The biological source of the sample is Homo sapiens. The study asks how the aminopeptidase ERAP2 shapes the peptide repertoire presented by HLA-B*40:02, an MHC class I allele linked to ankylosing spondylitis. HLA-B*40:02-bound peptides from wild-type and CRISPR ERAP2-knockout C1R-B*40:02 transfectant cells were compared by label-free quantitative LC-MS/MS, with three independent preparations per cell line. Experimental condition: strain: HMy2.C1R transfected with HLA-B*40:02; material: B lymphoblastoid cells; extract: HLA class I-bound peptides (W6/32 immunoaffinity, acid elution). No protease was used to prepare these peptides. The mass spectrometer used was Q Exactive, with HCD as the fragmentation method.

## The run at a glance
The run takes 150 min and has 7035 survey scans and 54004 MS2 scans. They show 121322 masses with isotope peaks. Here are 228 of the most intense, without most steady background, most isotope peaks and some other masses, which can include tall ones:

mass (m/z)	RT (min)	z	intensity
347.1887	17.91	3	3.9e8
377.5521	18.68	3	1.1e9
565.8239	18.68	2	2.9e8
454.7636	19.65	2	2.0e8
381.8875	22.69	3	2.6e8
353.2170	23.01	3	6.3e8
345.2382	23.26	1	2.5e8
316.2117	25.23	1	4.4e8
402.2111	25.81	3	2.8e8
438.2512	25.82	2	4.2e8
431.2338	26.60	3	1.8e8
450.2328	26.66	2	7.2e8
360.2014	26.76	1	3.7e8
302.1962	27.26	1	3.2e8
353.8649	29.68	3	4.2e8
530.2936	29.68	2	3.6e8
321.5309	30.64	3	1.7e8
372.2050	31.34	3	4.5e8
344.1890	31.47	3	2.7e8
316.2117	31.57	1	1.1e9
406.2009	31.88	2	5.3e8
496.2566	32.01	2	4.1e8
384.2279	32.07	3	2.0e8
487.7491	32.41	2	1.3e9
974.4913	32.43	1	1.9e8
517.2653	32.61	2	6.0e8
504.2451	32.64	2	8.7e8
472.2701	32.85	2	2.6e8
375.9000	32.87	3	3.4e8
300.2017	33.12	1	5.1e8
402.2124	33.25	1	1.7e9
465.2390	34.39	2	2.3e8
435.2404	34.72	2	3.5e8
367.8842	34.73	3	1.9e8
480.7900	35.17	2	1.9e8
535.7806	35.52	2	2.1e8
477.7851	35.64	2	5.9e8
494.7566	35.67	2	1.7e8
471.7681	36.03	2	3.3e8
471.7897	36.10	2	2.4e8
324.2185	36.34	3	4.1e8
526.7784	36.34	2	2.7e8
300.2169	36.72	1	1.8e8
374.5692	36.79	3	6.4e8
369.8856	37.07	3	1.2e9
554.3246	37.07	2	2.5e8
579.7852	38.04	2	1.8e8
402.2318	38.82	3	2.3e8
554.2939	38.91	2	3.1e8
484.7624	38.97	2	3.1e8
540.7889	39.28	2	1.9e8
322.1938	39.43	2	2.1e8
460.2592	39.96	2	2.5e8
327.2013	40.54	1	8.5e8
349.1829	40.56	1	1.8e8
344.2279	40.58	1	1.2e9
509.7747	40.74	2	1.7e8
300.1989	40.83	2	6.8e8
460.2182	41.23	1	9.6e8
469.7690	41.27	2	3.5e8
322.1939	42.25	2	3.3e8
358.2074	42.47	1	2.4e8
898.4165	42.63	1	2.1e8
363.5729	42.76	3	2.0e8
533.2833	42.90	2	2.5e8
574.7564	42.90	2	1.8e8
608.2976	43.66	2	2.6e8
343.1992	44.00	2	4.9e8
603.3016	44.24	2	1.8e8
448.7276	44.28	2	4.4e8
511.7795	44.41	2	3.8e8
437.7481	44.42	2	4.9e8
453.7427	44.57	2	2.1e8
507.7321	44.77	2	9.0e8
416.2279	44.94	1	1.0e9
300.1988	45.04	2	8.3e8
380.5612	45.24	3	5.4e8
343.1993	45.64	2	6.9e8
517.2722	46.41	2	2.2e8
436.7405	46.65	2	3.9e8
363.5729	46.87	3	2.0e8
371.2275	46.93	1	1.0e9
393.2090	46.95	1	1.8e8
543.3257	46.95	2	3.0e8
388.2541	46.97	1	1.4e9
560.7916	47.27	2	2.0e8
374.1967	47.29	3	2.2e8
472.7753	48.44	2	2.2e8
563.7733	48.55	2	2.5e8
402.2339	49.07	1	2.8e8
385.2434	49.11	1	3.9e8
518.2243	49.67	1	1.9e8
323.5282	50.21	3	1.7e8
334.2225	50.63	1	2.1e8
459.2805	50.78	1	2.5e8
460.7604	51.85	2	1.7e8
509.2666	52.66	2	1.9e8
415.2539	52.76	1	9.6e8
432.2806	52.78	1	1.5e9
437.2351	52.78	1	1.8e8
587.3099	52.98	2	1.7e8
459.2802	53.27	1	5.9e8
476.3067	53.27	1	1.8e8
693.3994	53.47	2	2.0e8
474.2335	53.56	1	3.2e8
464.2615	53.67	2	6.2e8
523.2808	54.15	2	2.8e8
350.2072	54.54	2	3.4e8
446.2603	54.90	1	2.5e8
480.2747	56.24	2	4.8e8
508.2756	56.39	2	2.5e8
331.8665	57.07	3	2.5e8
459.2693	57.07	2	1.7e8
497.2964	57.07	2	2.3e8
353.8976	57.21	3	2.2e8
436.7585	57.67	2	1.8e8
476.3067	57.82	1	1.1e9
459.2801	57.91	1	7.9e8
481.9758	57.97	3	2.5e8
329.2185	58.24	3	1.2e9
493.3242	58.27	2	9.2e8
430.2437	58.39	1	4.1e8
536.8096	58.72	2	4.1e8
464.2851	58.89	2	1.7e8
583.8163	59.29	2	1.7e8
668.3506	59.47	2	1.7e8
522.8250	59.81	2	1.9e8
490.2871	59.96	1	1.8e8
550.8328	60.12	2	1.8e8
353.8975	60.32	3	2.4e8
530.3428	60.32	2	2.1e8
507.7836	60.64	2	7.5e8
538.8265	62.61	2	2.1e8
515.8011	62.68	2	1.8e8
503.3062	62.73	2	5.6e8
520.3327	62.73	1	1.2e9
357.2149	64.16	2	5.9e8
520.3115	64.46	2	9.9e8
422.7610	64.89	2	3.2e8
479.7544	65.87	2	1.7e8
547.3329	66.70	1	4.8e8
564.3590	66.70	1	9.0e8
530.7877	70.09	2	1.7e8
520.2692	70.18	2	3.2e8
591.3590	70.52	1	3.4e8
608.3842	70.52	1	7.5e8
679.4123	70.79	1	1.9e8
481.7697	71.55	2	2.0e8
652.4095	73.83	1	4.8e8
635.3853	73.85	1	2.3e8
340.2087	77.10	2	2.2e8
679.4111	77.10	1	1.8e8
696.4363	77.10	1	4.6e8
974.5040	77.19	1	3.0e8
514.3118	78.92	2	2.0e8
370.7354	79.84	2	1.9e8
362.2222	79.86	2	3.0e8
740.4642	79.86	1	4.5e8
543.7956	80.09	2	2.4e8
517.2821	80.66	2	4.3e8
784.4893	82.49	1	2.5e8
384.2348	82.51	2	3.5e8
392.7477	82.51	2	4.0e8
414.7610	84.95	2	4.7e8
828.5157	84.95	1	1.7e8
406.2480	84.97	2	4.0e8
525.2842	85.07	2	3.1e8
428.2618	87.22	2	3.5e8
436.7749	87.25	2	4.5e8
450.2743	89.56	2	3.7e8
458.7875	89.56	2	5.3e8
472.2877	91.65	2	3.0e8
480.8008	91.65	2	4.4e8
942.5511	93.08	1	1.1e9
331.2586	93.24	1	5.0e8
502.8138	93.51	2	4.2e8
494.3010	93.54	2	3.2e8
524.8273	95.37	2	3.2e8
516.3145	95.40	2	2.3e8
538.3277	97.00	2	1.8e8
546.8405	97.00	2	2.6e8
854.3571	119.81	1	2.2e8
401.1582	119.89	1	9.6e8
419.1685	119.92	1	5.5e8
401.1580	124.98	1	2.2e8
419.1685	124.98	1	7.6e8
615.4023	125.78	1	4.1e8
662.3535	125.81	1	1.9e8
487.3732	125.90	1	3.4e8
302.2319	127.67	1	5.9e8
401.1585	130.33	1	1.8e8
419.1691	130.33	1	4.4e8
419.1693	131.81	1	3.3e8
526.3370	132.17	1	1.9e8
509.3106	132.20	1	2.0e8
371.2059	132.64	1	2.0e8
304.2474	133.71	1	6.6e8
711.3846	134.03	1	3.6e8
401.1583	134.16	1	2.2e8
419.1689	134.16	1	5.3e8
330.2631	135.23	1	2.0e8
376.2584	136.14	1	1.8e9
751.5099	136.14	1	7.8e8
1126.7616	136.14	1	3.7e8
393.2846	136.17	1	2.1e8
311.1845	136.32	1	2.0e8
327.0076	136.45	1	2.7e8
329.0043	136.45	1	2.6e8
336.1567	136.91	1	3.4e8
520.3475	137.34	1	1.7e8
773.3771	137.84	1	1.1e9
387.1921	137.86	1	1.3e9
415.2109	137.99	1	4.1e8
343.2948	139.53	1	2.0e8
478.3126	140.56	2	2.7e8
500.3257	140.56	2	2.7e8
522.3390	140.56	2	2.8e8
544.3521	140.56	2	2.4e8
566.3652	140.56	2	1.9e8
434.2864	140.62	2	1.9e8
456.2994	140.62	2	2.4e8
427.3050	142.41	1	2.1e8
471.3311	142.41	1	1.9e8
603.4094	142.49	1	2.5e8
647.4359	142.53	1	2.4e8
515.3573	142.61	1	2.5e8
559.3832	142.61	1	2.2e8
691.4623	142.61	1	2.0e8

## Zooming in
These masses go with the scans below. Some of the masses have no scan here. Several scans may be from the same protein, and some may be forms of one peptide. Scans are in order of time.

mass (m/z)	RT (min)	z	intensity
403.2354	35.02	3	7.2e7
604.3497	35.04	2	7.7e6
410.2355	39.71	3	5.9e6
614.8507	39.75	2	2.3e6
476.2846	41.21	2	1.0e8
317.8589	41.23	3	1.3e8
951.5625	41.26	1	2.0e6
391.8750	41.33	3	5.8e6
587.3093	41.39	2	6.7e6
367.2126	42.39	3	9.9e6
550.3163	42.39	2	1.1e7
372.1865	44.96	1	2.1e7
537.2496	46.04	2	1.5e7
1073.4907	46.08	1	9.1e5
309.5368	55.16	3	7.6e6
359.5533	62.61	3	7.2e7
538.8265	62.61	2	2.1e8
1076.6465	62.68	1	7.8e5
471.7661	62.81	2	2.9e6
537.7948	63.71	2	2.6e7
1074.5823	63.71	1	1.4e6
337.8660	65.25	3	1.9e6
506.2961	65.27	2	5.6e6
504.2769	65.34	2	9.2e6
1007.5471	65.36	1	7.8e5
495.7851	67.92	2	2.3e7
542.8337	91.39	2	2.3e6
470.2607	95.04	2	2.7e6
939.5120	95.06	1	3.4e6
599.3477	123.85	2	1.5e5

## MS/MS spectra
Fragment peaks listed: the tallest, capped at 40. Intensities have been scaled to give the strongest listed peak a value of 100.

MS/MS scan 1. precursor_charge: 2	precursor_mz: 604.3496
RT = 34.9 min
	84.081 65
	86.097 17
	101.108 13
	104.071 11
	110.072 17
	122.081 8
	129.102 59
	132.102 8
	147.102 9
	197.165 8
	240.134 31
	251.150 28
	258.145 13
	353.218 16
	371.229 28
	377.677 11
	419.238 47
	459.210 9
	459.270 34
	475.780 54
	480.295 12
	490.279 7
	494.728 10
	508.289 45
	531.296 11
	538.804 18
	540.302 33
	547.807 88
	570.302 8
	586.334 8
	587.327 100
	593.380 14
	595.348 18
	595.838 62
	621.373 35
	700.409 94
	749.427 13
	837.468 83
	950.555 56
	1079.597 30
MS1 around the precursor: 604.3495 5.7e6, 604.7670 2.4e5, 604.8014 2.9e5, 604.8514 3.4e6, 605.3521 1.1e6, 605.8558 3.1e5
Labelled peaks: 132.102 = y1, 459.270 = y4, 587.327 = y5, 700.409 = y6, 837.468 = y7, 419.238 = y7²⁺, 950.555 = y8, 475.780 = y8²⁺, 1079.597 = y9, 540.302 = y9²⁺, 258.145 = b2, 371.229 = b3, 508.289 = b4, 621.373 = b5, 749.427 = b6, 538.804 = b9²⁺, 570.302 = y5-NH3, 531.296 = y9-H2O²⁺, 240.134 = b2-H2O, 353.218 = b3-H2O, 490.279 = b4-H2O, 101.108 = a1, 480.295 = a4, 593.380 = a5, 595.348 = p-H2O²⁺, 595.838 = p-NH3²⁺, 251.150 = internal LH, 84.081 = imm(K-NH3), 86.097 = imm(L/I), 110.072 = imm(H)
Candidates:
1) KELHIQGNRL (confidence 0.99)
Protein: Ras suppressor protein 1 (RSU1, Q15404)

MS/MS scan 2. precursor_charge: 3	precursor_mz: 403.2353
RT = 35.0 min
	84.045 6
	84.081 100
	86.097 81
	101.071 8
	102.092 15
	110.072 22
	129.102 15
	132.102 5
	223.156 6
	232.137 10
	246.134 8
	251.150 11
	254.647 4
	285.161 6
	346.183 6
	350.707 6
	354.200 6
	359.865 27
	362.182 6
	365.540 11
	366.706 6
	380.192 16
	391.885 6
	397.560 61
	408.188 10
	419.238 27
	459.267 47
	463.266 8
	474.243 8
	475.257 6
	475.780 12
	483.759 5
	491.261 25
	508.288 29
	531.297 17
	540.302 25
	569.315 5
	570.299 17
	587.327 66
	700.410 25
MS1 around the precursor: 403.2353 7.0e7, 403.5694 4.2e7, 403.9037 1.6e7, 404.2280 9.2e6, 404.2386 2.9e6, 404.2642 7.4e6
The same neutral mass as scan 1, in a different charge state and at about the same time. The peaks in common include that scan's b4, y1, y4, y5, y6, y7²⁺, y8²⁺ and y9²⁺.
Labelled peaks: 132.102 = y1, 459.267 = y4, 587.327 = y5, 700.410 = y6, 350.707 = y6²⁺, 419.238 = y7²⁺, 475.780 = y8²⁺, 540.302 = y9²⁺, 508.288 = b4, 254.647 = b4²⁺, 570.299 = y5-NH3, 531.297 = y9-H2O²⁺, 354.200 = b3-NH3, 491.261 = b4-NH3, 246.134 = b4-NH3²⁺, 366.706 = b6-NH3²⁺, 397.560 = p-NH3³⁺, 223.156 = internal LH-CO, 251.150 = internal LH, 362.182 = internal ELH-H2O, 380.192 = internal ELH, 84.045 = imm(E-H2O), 84.081 = imm(K-NH3), 86.097 = imm(L/I), 101.071 = imm(Q), 110.072 = imm(H)
Candidates:
1) KELHIQGNRL (confidence 0.99)
Protein: Ras suppressor protein 1 (RSU1, Q15404)

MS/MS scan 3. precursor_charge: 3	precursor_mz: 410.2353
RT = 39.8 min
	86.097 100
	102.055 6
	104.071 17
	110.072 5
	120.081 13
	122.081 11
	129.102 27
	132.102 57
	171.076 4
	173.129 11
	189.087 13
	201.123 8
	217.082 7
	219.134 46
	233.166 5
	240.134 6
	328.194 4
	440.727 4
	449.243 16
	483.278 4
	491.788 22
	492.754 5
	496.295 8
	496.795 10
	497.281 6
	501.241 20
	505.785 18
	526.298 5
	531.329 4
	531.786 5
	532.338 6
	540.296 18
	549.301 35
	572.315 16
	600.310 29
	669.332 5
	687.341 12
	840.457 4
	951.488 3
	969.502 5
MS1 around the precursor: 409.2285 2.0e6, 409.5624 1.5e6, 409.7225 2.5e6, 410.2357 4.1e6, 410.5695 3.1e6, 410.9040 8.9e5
Labelled peaks: 132.102 = y1, 219.134 = y2, 449.243 = b7²⁺, 505.785 = b8²⁺, 549.301 = b9²⁺, 201.123 = y2-H2O, 240.134 = b2-H2O, 440.727 = b7-NH3²⁺, 86.097 = imm(L/I), 102.055 = imm(E)
Candidates:
1) KEKERPEISL (confidence 0.90)
Protein: Serine/threonine-protein kinase PAK 1 (PAK1, Q13153) (or a close relative)

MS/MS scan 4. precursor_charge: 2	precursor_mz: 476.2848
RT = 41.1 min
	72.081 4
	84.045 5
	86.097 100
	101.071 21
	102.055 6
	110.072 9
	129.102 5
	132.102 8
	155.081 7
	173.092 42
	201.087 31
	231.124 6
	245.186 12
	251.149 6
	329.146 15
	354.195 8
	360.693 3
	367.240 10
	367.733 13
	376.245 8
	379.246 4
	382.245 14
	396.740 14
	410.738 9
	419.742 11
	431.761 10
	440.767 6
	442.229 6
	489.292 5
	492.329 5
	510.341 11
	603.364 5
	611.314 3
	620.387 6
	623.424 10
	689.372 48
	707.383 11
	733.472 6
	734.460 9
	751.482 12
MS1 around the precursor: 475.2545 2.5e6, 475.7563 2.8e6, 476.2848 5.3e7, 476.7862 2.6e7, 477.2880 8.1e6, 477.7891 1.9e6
Labelled peaks: 132.102 = y1, 245.186 = y2, 382.245 = y3, 510.341 = y4, 623.424 = y5, 751.482 = y6, 376.245 = y6²⁺, 440.767 = y7²⁺, 201.087 = b2, 329.146 = b3, 442.229 = b4, 707.383 = b6, 354.195 = b6²⁺, 410.738 = b7²⁺, 492.329 = y4-H2O, 734.460 = y6-NH3, 367.733 = y6-NH3²⁺, 431.761 = y7-H2O²⁺, 689.372 = b6-H2O, 173.092 = a2, 251.149 = internal HI, 379.246 = internal IKH, 84.045 = imm(E-H2O), 86.097 = imm(L/I), 101.071 = imm(Q), 102.055 = imm(E), 110.072 = imm(H)
Candidates:
1) AEQIKHIL (confidence 0.99)
Protein: Translationally-controlled tumor protein (TPT1, P13693) (or a close relative)

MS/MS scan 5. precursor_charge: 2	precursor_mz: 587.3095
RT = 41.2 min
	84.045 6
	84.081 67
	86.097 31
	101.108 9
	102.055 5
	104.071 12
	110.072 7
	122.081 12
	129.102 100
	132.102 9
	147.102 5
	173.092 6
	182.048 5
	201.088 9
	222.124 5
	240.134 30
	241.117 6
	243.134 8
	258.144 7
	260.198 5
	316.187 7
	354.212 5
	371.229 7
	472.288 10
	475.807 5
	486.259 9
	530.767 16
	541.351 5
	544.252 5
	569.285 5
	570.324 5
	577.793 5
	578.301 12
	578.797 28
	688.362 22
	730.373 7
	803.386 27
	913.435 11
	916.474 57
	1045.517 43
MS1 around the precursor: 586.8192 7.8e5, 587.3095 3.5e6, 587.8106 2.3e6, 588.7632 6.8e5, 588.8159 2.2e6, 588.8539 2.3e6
Labelled peaks: 132.102 = y1, 316.187 = y3, 472.288 = y4, 688.362 = y6, 803.386 = y7, 916.474 = y8, 1045.517 = y9, 258.144 = b2, 371.229 = b3, 486.259 = b4, 240.134 = b2-H2O, 241.117 = b2-NH3, 101.108 = a1, 578.301 = p-H2O²⁺, 578.797 = p-NH3²⁺, 243.134 = internal EL, 84.045 = imm(E-H2O), 84.081 = imm(K-NH3), 86.097 = imm(L/I), 102.055 = imm(E)
Candidates:
1) KELDTDRPSL (confidence 0.99)
Protein: Eukaryotic translation initiation factor 4E transporter (EIF4ENIF1, Q9NRA8)

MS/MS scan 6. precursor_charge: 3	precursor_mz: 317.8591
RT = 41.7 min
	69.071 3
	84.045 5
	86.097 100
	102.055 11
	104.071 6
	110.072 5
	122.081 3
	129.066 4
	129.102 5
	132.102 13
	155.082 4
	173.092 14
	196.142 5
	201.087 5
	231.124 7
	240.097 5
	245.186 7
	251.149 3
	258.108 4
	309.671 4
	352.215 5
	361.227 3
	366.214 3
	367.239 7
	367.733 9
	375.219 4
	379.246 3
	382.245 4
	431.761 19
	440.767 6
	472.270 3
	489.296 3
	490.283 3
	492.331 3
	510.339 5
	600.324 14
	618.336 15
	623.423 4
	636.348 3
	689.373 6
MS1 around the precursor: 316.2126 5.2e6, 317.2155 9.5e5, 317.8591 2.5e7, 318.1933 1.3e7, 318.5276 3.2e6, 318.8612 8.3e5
The same neutral mass as scan 4, in a different charge state. The peaks in common include scan 4's b2, y1, y2, y3, y4, y5 and y7²⁺.
Labelled peaks: 132.102 = y1, 245.186 = y2, 382.245 = y3, 510.339 = y4, 623.423 = y5, 440.767 = y7²⁺, 201.087 = b2, 492.331 = y4-H2O, 367.733 = y6-NH3²⁺, 431.761 = y7-H2O²⁺, 689.373 = b6-H2O, 173.092 = a2, 240.097 = internal EQ-H2O, 251.149 = internal HI, 258.108 = internal EQ, 379.246 = internal IKH, 84.045 = imm(E-H2O), 86.097 = imm(L/I), 102.055 = imm(E), 110.072 = imm(H)
Candidates:
1) AEQIKHIL (confidence 0.99)
Protein: Translationally-controlled tumor protein (TPT1, P13693) (or a close relative)

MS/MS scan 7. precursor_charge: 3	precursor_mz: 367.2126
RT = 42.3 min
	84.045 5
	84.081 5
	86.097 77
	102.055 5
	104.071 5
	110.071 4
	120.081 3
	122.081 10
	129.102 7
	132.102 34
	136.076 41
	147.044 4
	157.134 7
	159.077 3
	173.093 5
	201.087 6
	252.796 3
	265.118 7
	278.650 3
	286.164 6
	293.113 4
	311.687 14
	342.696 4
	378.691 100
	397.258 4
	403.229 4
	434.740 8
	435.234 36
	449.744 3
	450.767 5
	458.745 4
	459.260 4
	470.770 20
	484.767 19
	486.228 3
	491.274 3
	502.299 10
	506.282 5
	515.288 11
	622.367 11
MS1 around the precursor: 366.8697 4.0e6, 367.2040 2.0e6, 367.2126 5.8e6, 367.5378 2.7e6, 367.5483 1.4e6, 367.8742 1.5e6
Labelled peaks: 132.102 = y1, 201.087 = b2, 378.691 = b6²⁺, 435.234 = b7²⁺, 484.767 = b8²⁺, 506.282 = y8-NH3²⁺, 173.093 = a2, 84.045 = imm(E-H2O), 86.097 = imm(L/I), 102.055 = imm(E)
Candidates:
1) AERRQDIVL (confidence 0.99)
Protein: Kinesin-like protein KIF1B (KIF1B, O60333)

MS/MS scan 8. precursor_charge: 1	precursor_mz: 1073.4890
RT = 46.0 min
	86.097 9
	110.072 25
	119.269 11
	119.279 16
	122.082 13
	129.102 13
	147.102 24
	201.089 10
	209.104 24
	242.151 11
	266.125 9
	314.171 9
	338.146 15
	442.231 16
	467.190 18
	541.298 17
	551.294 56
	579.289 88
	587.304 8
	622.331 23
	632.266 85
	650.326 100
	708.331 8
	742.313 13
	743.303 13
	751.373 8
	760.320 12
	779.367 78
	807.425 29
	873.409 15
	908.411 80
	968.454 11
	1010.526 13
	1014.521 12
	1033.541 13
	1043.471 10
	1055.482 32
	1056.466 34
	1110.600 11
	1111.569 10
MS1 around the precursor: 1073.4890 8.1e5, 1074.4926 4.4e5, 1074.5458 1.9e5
Labelled peaks: 632.266 = y5, 760.320 = y6, 873.409 = y7, 201.089 = b2, 314.171 = b3, 442.231 = b4, 579.289 = b5, 650.326 = b6, 779.367 = b7, 908.411 = b8, 742.313 = y6-H2O, 743.303 = y6-NH3, 551.294 = a5, 622.331 = a6, 751.373 = a7, 1055.482 = p-H2O, 1056.466 = p-NH3, 209.104 = internal HA, 242.151 = internal IQ, 266.125 = internal QH, 338.146 = internal HAE, 467.190 = internal HAEE, 86.097 = imm(L/I), 110.072 = imm(H)
Candidates:
1) AEIQHAEEF (confidence 0.99)
Protein: H/ACA ribonucleoprotein complex subunit DKC1 (DKC1, O60832)

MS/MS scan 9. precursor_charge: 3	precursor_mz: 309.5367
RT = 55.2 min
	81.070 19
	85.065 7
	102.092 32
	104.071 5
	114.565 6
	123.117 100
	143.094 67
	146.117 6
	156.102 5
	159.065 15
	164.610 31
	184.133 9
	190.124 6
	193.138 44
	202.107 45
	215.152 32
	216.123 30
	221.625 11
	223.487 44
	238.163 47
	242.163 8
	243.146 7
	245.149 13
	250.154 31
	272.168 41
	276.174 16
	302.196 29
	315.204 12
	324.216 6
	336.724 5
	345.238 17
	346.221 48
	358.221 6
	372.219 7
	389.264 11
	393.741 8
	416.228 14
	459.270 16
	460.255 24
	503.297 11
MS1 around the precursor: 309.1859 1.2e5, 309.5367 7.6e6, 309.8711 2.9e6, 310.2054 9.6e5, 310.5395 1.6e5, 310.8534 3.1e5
Labelled peaks: -
Candidates: not identified

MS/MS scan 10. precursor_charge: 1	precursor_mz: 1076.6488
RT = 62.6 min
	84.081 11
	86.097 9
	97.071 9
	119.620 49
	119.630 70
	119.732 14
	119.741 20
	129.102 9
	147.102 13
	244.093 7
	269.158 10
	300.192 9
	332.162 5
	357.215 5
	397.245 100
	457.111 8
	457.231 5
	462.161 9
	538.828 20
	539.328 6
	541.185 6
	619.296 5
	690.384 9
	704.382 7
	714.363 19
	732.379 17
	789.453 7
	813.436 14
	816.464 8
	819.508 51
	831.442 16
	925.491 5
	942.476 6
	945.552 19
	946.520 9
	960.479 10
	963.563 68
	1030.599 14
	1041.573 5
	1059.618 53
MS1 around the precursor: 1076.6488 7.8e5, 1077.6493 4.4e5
Labelled peaks: 819.508 = y7, 690.384 = b6, 789.453 = b7, 945.552 = b8, 1059.618 = p-NH3, 84.081 = imm(K-NH3), 86.097 = imm(L/I)
Candidates:
1) KEYVGIVRL (confidence 0.99)
Protein: H/ACA ribonucleoprotein complex subunit DKC1 (DKC1, O60832)

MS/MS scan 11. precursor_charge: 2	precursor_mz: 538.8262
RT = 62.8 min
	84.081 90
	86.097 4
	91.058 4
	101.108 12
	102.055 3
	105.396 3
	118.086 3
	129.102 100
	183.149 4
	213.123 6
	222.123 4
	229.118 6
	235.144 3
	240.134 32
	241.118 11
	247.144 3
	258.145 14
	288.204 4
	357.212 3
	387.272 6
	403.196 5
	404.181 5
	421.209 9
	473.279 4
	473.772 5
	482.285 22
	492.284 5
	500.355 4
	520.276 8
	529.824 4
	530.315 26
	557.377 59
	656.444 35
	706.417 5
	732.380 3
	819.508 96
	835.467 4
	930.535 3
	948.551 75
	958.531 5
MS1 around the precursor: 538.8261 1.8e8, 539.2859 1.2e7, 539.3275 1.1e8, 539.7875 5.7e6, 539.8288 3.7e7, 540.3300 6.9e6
Labelled peaks: 288.204 = y2, 387.272 = y3, 500.355 = y4, 557.377 = y5, 656.444 = y6, 819.508 = y7, 948.551 = y8, 258.145 = b2, 421.209 = b3, 520.276 = b4, 473.279 = b8²⁺, 930.535 = y8-H2O, 240.134 = b2-H2O, 241.118 = b2-NH3, 403.196 = b3-H2O, 404.181 = b3-NH3, 101.108 = a1, 492.284 = a4, 529.824 = p-H2O²⁺, 530.315 = p-NH3²⁺, 84.081 = imm(K-NH3), 86.097 = imm(L/I), 102.055 = imm(E)
Candidates:
1) KEYVGIVRL (confidence 0.99)
Protein: H/ACA ribonucleoprotein complex subunit DKC1 (DKC1, O60832)

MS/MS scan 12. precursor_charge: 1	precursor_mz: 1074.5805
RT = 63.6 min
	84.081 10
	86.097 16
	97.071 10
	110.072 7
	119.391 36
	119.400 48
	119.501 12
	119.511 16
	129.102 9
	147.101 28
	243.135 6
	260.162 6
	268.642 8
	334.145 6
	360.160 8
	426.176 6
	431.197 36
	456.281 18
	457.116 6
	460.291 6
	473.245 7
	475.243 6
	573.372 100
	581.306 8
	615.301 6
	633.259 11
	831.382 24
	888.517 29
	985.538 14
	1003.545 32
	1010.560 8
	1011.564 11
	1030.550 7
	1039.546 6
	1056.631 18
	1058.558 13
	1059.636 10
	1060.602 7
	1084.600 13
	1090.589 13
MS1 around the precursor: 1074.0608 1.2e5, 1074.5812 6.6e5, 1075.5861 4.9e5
Labelled peaks: 460.291 = y4, 573.372 = y5, 888.517 = y8, 615.301 = b6, 985.538 = b9, 86.097 = imm(L/I)
Candidates:
1) GESIDIITRA (confidence 0.90)
Protein: DNA damage-binding protein 1 (DDB1, Q16531)

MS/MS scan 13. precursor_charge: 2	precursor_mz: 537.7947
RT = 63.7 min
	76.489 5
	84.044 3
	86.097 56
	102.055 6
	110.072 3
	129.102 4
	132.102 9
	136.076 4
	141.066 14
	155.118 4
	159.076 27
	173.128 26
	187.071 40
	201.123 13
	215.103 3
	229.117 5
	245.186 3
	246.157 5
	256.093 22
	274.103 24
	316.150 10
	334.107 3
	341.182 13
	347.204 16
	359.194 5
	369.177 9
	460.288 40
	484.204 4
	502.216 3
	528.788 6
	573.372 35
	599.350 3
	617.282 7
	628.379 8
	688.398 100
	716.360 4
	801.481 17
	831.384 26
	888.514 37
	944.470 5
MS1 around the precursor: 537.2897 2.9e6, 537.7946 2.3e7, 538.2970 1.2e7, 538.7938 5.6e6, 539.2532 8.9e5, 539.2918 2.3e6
The same neutral mass as scan 12, in a different charge state and at about the same time. Recurring here: scan 12's y4, y5 and y8.
Labelled peaks: 246.157 = y2, 347.204 = y3, 460.288 = y4, 573.372 = y5, 688.398 = y6, 801.481 = y7, 888.514 = y8, 187.071 = b2, 274.103 = b3, 502.216 = b5, 256.093 = b3-H2O, 369.177 = b4-H2O, 484.204 = b5-H2O, 159.076 = a2, 528.788 = p-H2O²⁺, 173.128 = internal SI-CO, 201.123 = internal SI, 229.117 = internal ID, 316.150 = internal SID, 84.044 = imm(E-H2O), 86.097 = imm(L/I), 102.055 = imm(E)
Candidates:
1) GESIDIITRA (confidence 0.99)
Protein: DNA damage-binding protein 1 (DDB1, Q16531)

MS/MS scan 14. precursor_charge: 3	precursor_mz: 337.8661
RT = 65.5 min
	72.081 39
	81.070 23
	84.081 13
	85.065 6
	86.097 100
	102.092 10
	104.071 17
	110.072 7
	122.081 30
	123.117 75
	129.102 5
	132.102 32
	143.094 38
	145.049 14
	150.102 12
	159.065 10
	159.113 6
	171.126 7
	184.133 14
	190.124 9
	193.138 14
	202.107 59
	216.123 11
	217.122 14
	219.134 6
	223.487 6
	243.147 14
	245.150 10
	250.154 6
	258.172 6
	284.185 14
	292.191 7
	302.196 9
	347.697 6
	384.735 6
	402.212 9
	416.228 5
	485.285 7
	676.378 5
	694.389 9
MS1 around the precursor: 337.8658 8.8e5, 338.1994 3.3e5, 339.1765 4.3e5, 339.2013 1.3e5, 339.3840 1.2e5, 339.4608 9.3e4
Labelled peaks: 132.102 = y1, 219.134 = y2, 384.735 = y7²⁺, 694.389 = b6, 347.697 = b6²⁺, 676.378 = b6-H2O, 72.081 = imm(V), 84.081 = imm(K-NH3), 86.097 = imm(L/I), 110.072 = imm(H)
Candidates:
1) KDHLLSVSL (confidence 0.99)
Protein: WD repeat-containing protein 1 (WDR1, O75083)

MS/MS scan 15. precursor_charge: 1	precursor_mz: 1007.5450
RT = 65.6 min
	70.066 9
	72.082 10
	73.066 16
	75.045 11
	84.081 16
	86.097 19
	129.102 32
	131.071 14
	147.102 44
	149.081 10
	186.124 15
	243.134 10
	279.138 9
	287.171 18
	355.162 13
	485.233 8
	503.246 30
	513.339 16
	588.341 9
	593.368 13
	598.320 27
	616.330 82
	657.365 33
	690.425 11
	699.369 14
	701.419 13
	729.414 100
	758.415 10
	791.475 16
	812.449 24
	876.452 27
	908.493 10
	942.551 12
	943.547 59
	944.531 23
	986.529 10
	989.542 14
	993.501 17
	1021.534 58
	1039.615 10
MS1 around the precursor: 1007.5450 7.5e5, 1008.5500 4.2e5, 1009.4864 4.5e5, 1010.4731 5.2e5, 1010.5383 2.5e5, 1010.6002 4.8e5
Labelled peaks: 279.138 = y2, 690.425 = y6, 791.475 = y7, 503.246 = b5, 616.330 = b6, 729.414 = b7, 876.452 = b8, 485.233 = b5-H2O, 598.320 = b6-H2O, 812.449 = b8-CH4SO, 588.341 = a6, 701.419 = a7, 943.547 = p-CH4SO, 989.542 = p-H2O, 287.171 = internal TGK, 84.081 = imm(K-NH3), 86.097 = imm(L/I)
Candidates:
1) SETGKLIM[Oxidation]L (confidence 0.99)
Protein: Zinc finger protein 280C (ZNF280C, Q8ND82)

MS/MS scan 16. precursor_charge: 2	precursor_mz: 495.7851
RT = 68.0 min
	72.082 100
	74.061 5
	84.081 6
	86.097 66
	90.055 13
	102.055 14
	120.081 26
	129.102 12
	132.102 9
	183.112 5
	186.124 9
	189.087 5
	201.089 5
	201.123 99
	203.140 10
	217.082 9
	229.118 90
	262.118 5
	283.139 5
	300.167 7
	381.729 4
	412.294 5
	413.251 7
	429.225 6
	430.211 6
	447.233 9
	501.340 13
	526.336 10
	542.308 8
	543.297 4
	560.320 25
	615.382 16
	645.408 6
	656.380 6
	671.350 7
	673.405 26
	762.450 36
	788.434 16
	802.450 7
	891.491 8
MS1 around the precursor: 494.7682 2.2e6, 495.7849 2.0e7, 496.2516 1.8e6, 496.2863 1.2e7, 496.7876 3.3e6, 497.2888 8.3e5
Labelled peaks: 90.055 = y1, 203.140 = y2, 501.340 = y5, 615.382 = y6, 762.450 = y7, 381.729 = y7²⁺, 891.491 = y8, 229.118 = b2, 788.434 = b7, 201.123 = a2, 186.124 = internal GK, 262.118 = internal FN, 300.167 = internal NGK, 412.294 = internal GKLL, 413.251 = internal NGKL, 447.233 = internal FNGK, 72.082 = imm(V), 84.081 = imm(K-NH3), 86.097 = imm(L/I), 102.055 = imm(E), 120.081 = imm(F)
Candidates:
1) VEFNGKLLA (confidence 0.99)
Protein: DNA damage-binding protein 1 (DDB1, Q16531)

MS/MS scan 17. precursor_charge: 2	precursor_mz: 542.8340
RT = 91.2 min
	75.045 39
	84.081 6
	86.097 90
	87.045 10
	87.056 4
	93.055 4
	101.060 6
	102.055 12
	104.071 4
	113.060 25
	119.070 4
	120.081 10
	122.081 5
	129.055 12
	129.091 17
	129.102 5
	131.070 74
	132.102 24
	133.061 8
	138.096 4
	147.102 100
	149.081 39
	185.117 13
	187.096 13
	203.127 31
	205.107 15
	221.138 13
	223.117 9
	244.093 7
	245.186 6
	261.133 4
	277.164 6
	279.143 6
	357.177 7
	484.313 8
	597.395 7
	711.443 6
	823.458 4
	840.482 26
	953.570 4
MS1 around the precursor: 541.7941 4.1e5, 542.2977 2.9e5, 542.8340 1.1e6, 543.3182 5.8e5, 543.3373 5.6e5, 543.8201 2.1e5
Labelled peaks: 132.102 = y1, 245.186 = y2, 484.313 = b4, 597.395 = b5, 711.443 = b6, 840.482 = b7, 953.570 = b8, 823.458 = b7-NH3, 357.177 = internal INE, 84.081 = imm(K-NH3), 86.097 = imm(L/I), 87.056 = imm(N), 102.055 = imm(E)
Candidates:
1) KELIINEIL (confidence 0.98)
Protein: Serine/threonine-protein kinase PAK 1 (PAK1, Q13153) (or a close relative)

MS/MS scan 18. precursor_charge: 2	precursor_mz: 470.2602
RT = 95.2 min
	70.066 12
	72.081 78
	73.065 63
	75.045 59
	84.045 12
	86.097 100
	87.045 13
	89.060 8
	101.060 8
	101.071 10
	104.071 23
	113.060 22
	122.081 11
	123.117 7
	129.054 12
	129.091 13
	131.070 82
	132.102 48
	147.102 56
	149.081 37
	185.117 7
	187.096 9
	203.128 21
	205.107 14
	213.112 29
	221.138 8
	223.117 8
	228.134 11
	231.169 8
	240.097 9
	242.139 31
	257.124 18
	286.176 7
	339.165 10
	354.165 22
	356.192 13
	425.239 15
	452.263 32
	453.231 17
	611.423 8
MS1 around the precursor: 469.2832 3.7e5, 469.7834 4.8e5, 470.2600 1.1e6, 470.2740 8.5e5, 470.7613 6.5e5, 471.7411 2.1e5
Labelled peaks: 132.102 = y1, 231.169 = y2, 354.165 = b3, 453.231 = b4, 84.045 = a1, 425.239 = a4, 356.192 = internal VQQ, 72.081 = imm(V), 86.097 = imm(L/I), 101.071 = imm(Q)
Candidates:
1) [Gln->pyro-Glu]-QELVQQVL (confidence 0.95)
Protein: AP-2 complex subunit beta (AP2B1, P63010) (or a close relative)

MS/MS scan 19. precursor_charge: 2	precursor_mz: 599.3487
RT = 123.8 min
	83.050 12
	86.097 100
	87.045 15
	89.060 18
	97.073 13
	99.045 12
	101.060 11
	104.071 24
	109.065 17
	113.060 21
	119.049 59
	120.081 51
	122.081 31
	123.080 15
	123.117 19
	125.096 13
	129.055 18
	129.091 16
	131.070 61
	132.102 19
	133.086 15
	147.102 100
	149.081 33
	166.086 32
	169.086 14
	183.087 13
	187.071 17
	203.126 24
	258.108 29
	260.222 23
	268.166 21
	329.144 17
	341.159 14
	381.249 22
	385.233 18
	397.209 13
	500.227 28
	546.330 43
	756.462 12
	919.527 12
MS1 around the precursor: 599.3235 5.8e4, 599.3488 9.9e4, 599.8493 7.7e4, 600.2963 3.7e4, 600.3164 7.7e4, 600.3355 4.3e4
Labelled peaks: 166.086 = y1, 546.330 = y5, 756.462 = y7, 187.071 = b2, 258.108 = b3, 329.144 = b4, 919.527 = b10, 268.166 = internal LPG, 381.249 = internal LPGL, 86.097 = imm(L/I), 120.081 = imm(F)
Candidates:
1) GEAALPLPGLLF (confidence 0.99)
Protein: Tumor necrosis factor receptor superfamily member 13C (TNFRSF13C, Q96RJ3)

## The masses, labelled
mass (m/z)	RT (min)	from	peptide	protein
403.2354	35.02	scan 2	KELHIQGNRL	RSU1
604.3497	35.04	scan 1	KELHIQGNRL	RSU1
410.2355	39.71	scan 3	KEKERPEISL	PAK1 (or a close relative)
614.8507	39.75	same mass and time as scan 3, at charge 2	KEKERPEISL	PAK1 (or a close relative)
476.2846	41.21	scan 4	AEQIKHIL	TPT1 (or a close relative)
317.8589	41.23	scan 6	AEQIKHIL	TPT1 (or a close relative)
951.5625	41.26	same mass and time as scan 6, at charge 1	AEQIKHIL	TPT1 (or a close relative)
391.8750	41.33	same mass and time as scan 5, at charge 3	KELDTDRPSL	EIF4ENIF1
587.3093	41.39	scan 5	KELDTDRPSL	EIF4ENIF1
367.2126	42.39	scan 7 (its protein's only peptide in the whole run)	AERRQDIVL	KIF1B (rests on one peptide)
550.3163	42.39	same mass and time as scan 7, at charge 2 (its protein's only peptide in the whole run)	AERRQDIVL	KIF1B (rests on one peptide)
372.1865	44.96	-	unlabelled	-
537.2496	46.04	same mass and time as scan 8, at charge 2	AEIQHAEEF	DKC1
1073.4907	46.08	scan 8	AEIQHAEEF	DKC1
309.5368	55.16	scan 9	unlabelled	-
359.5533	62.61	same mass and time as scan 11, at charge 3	KEYVGIVRL	DKC1
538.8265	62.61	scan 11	KEYVGIVRL	DKC1
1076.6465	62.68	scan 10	KEYVGIVRL	DKC1
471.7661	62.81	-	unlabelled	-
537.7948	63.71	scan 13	GESIDIITRA	DDB1
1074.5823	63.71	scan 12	GESIDIITRA	DDB1
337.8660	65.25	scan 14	KDHLLSVSL	WDR1
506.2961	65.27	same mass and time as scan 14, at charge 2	KDHLLSVSL	WDR1
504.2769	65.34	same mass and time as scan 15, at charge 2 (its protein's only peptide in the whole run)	SETGKLIM[Oxidation]L	ZNF280C (rests on one peptide)
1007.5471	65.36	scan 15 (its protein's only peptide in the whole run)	SETGKLIM[Oxidation]L	ZNF280C (rests on one peptide)
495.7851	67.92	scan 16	VEFNGKLLA	DDB1
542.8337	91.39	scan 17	KELIINEIL	PAK1 (or a close relative)
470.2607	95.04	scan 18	[Gln->pyro-Glu]-QELVQQVL	AP2B1 (or a close relative)
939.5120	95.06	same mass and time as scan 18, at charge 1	[Gln->pyro-Glu]-QELVQQVL	AP2B1 (or a close relative)
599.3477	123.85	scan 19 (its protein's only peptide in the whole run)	GEAALPLPGLLF	TNFRSF13C (rests on one peptide)

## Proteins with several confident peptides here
- Scans 3 and 17: 2 peptides of Serine/threonine-protein kinase PAK 1 (PAK1, Q13153). These scans cover residues 68-77 and 309-317 of its 545 residues. Each could also come from a close relative.
- Scans 8, 10 and 11: 2 peptides of H/ACA ribonucleoprotein complex subunit DKC1 (DKC1, O60832). These scans cover residues 28-36 and 151-159 of its 514 residues.
- Scans 12, 13 and 16: 2 peptides of DNA damage-binding protein 1 (DDB1, Q16531). These scans cover residues 95-104 and 874-882 of its 1140 residues.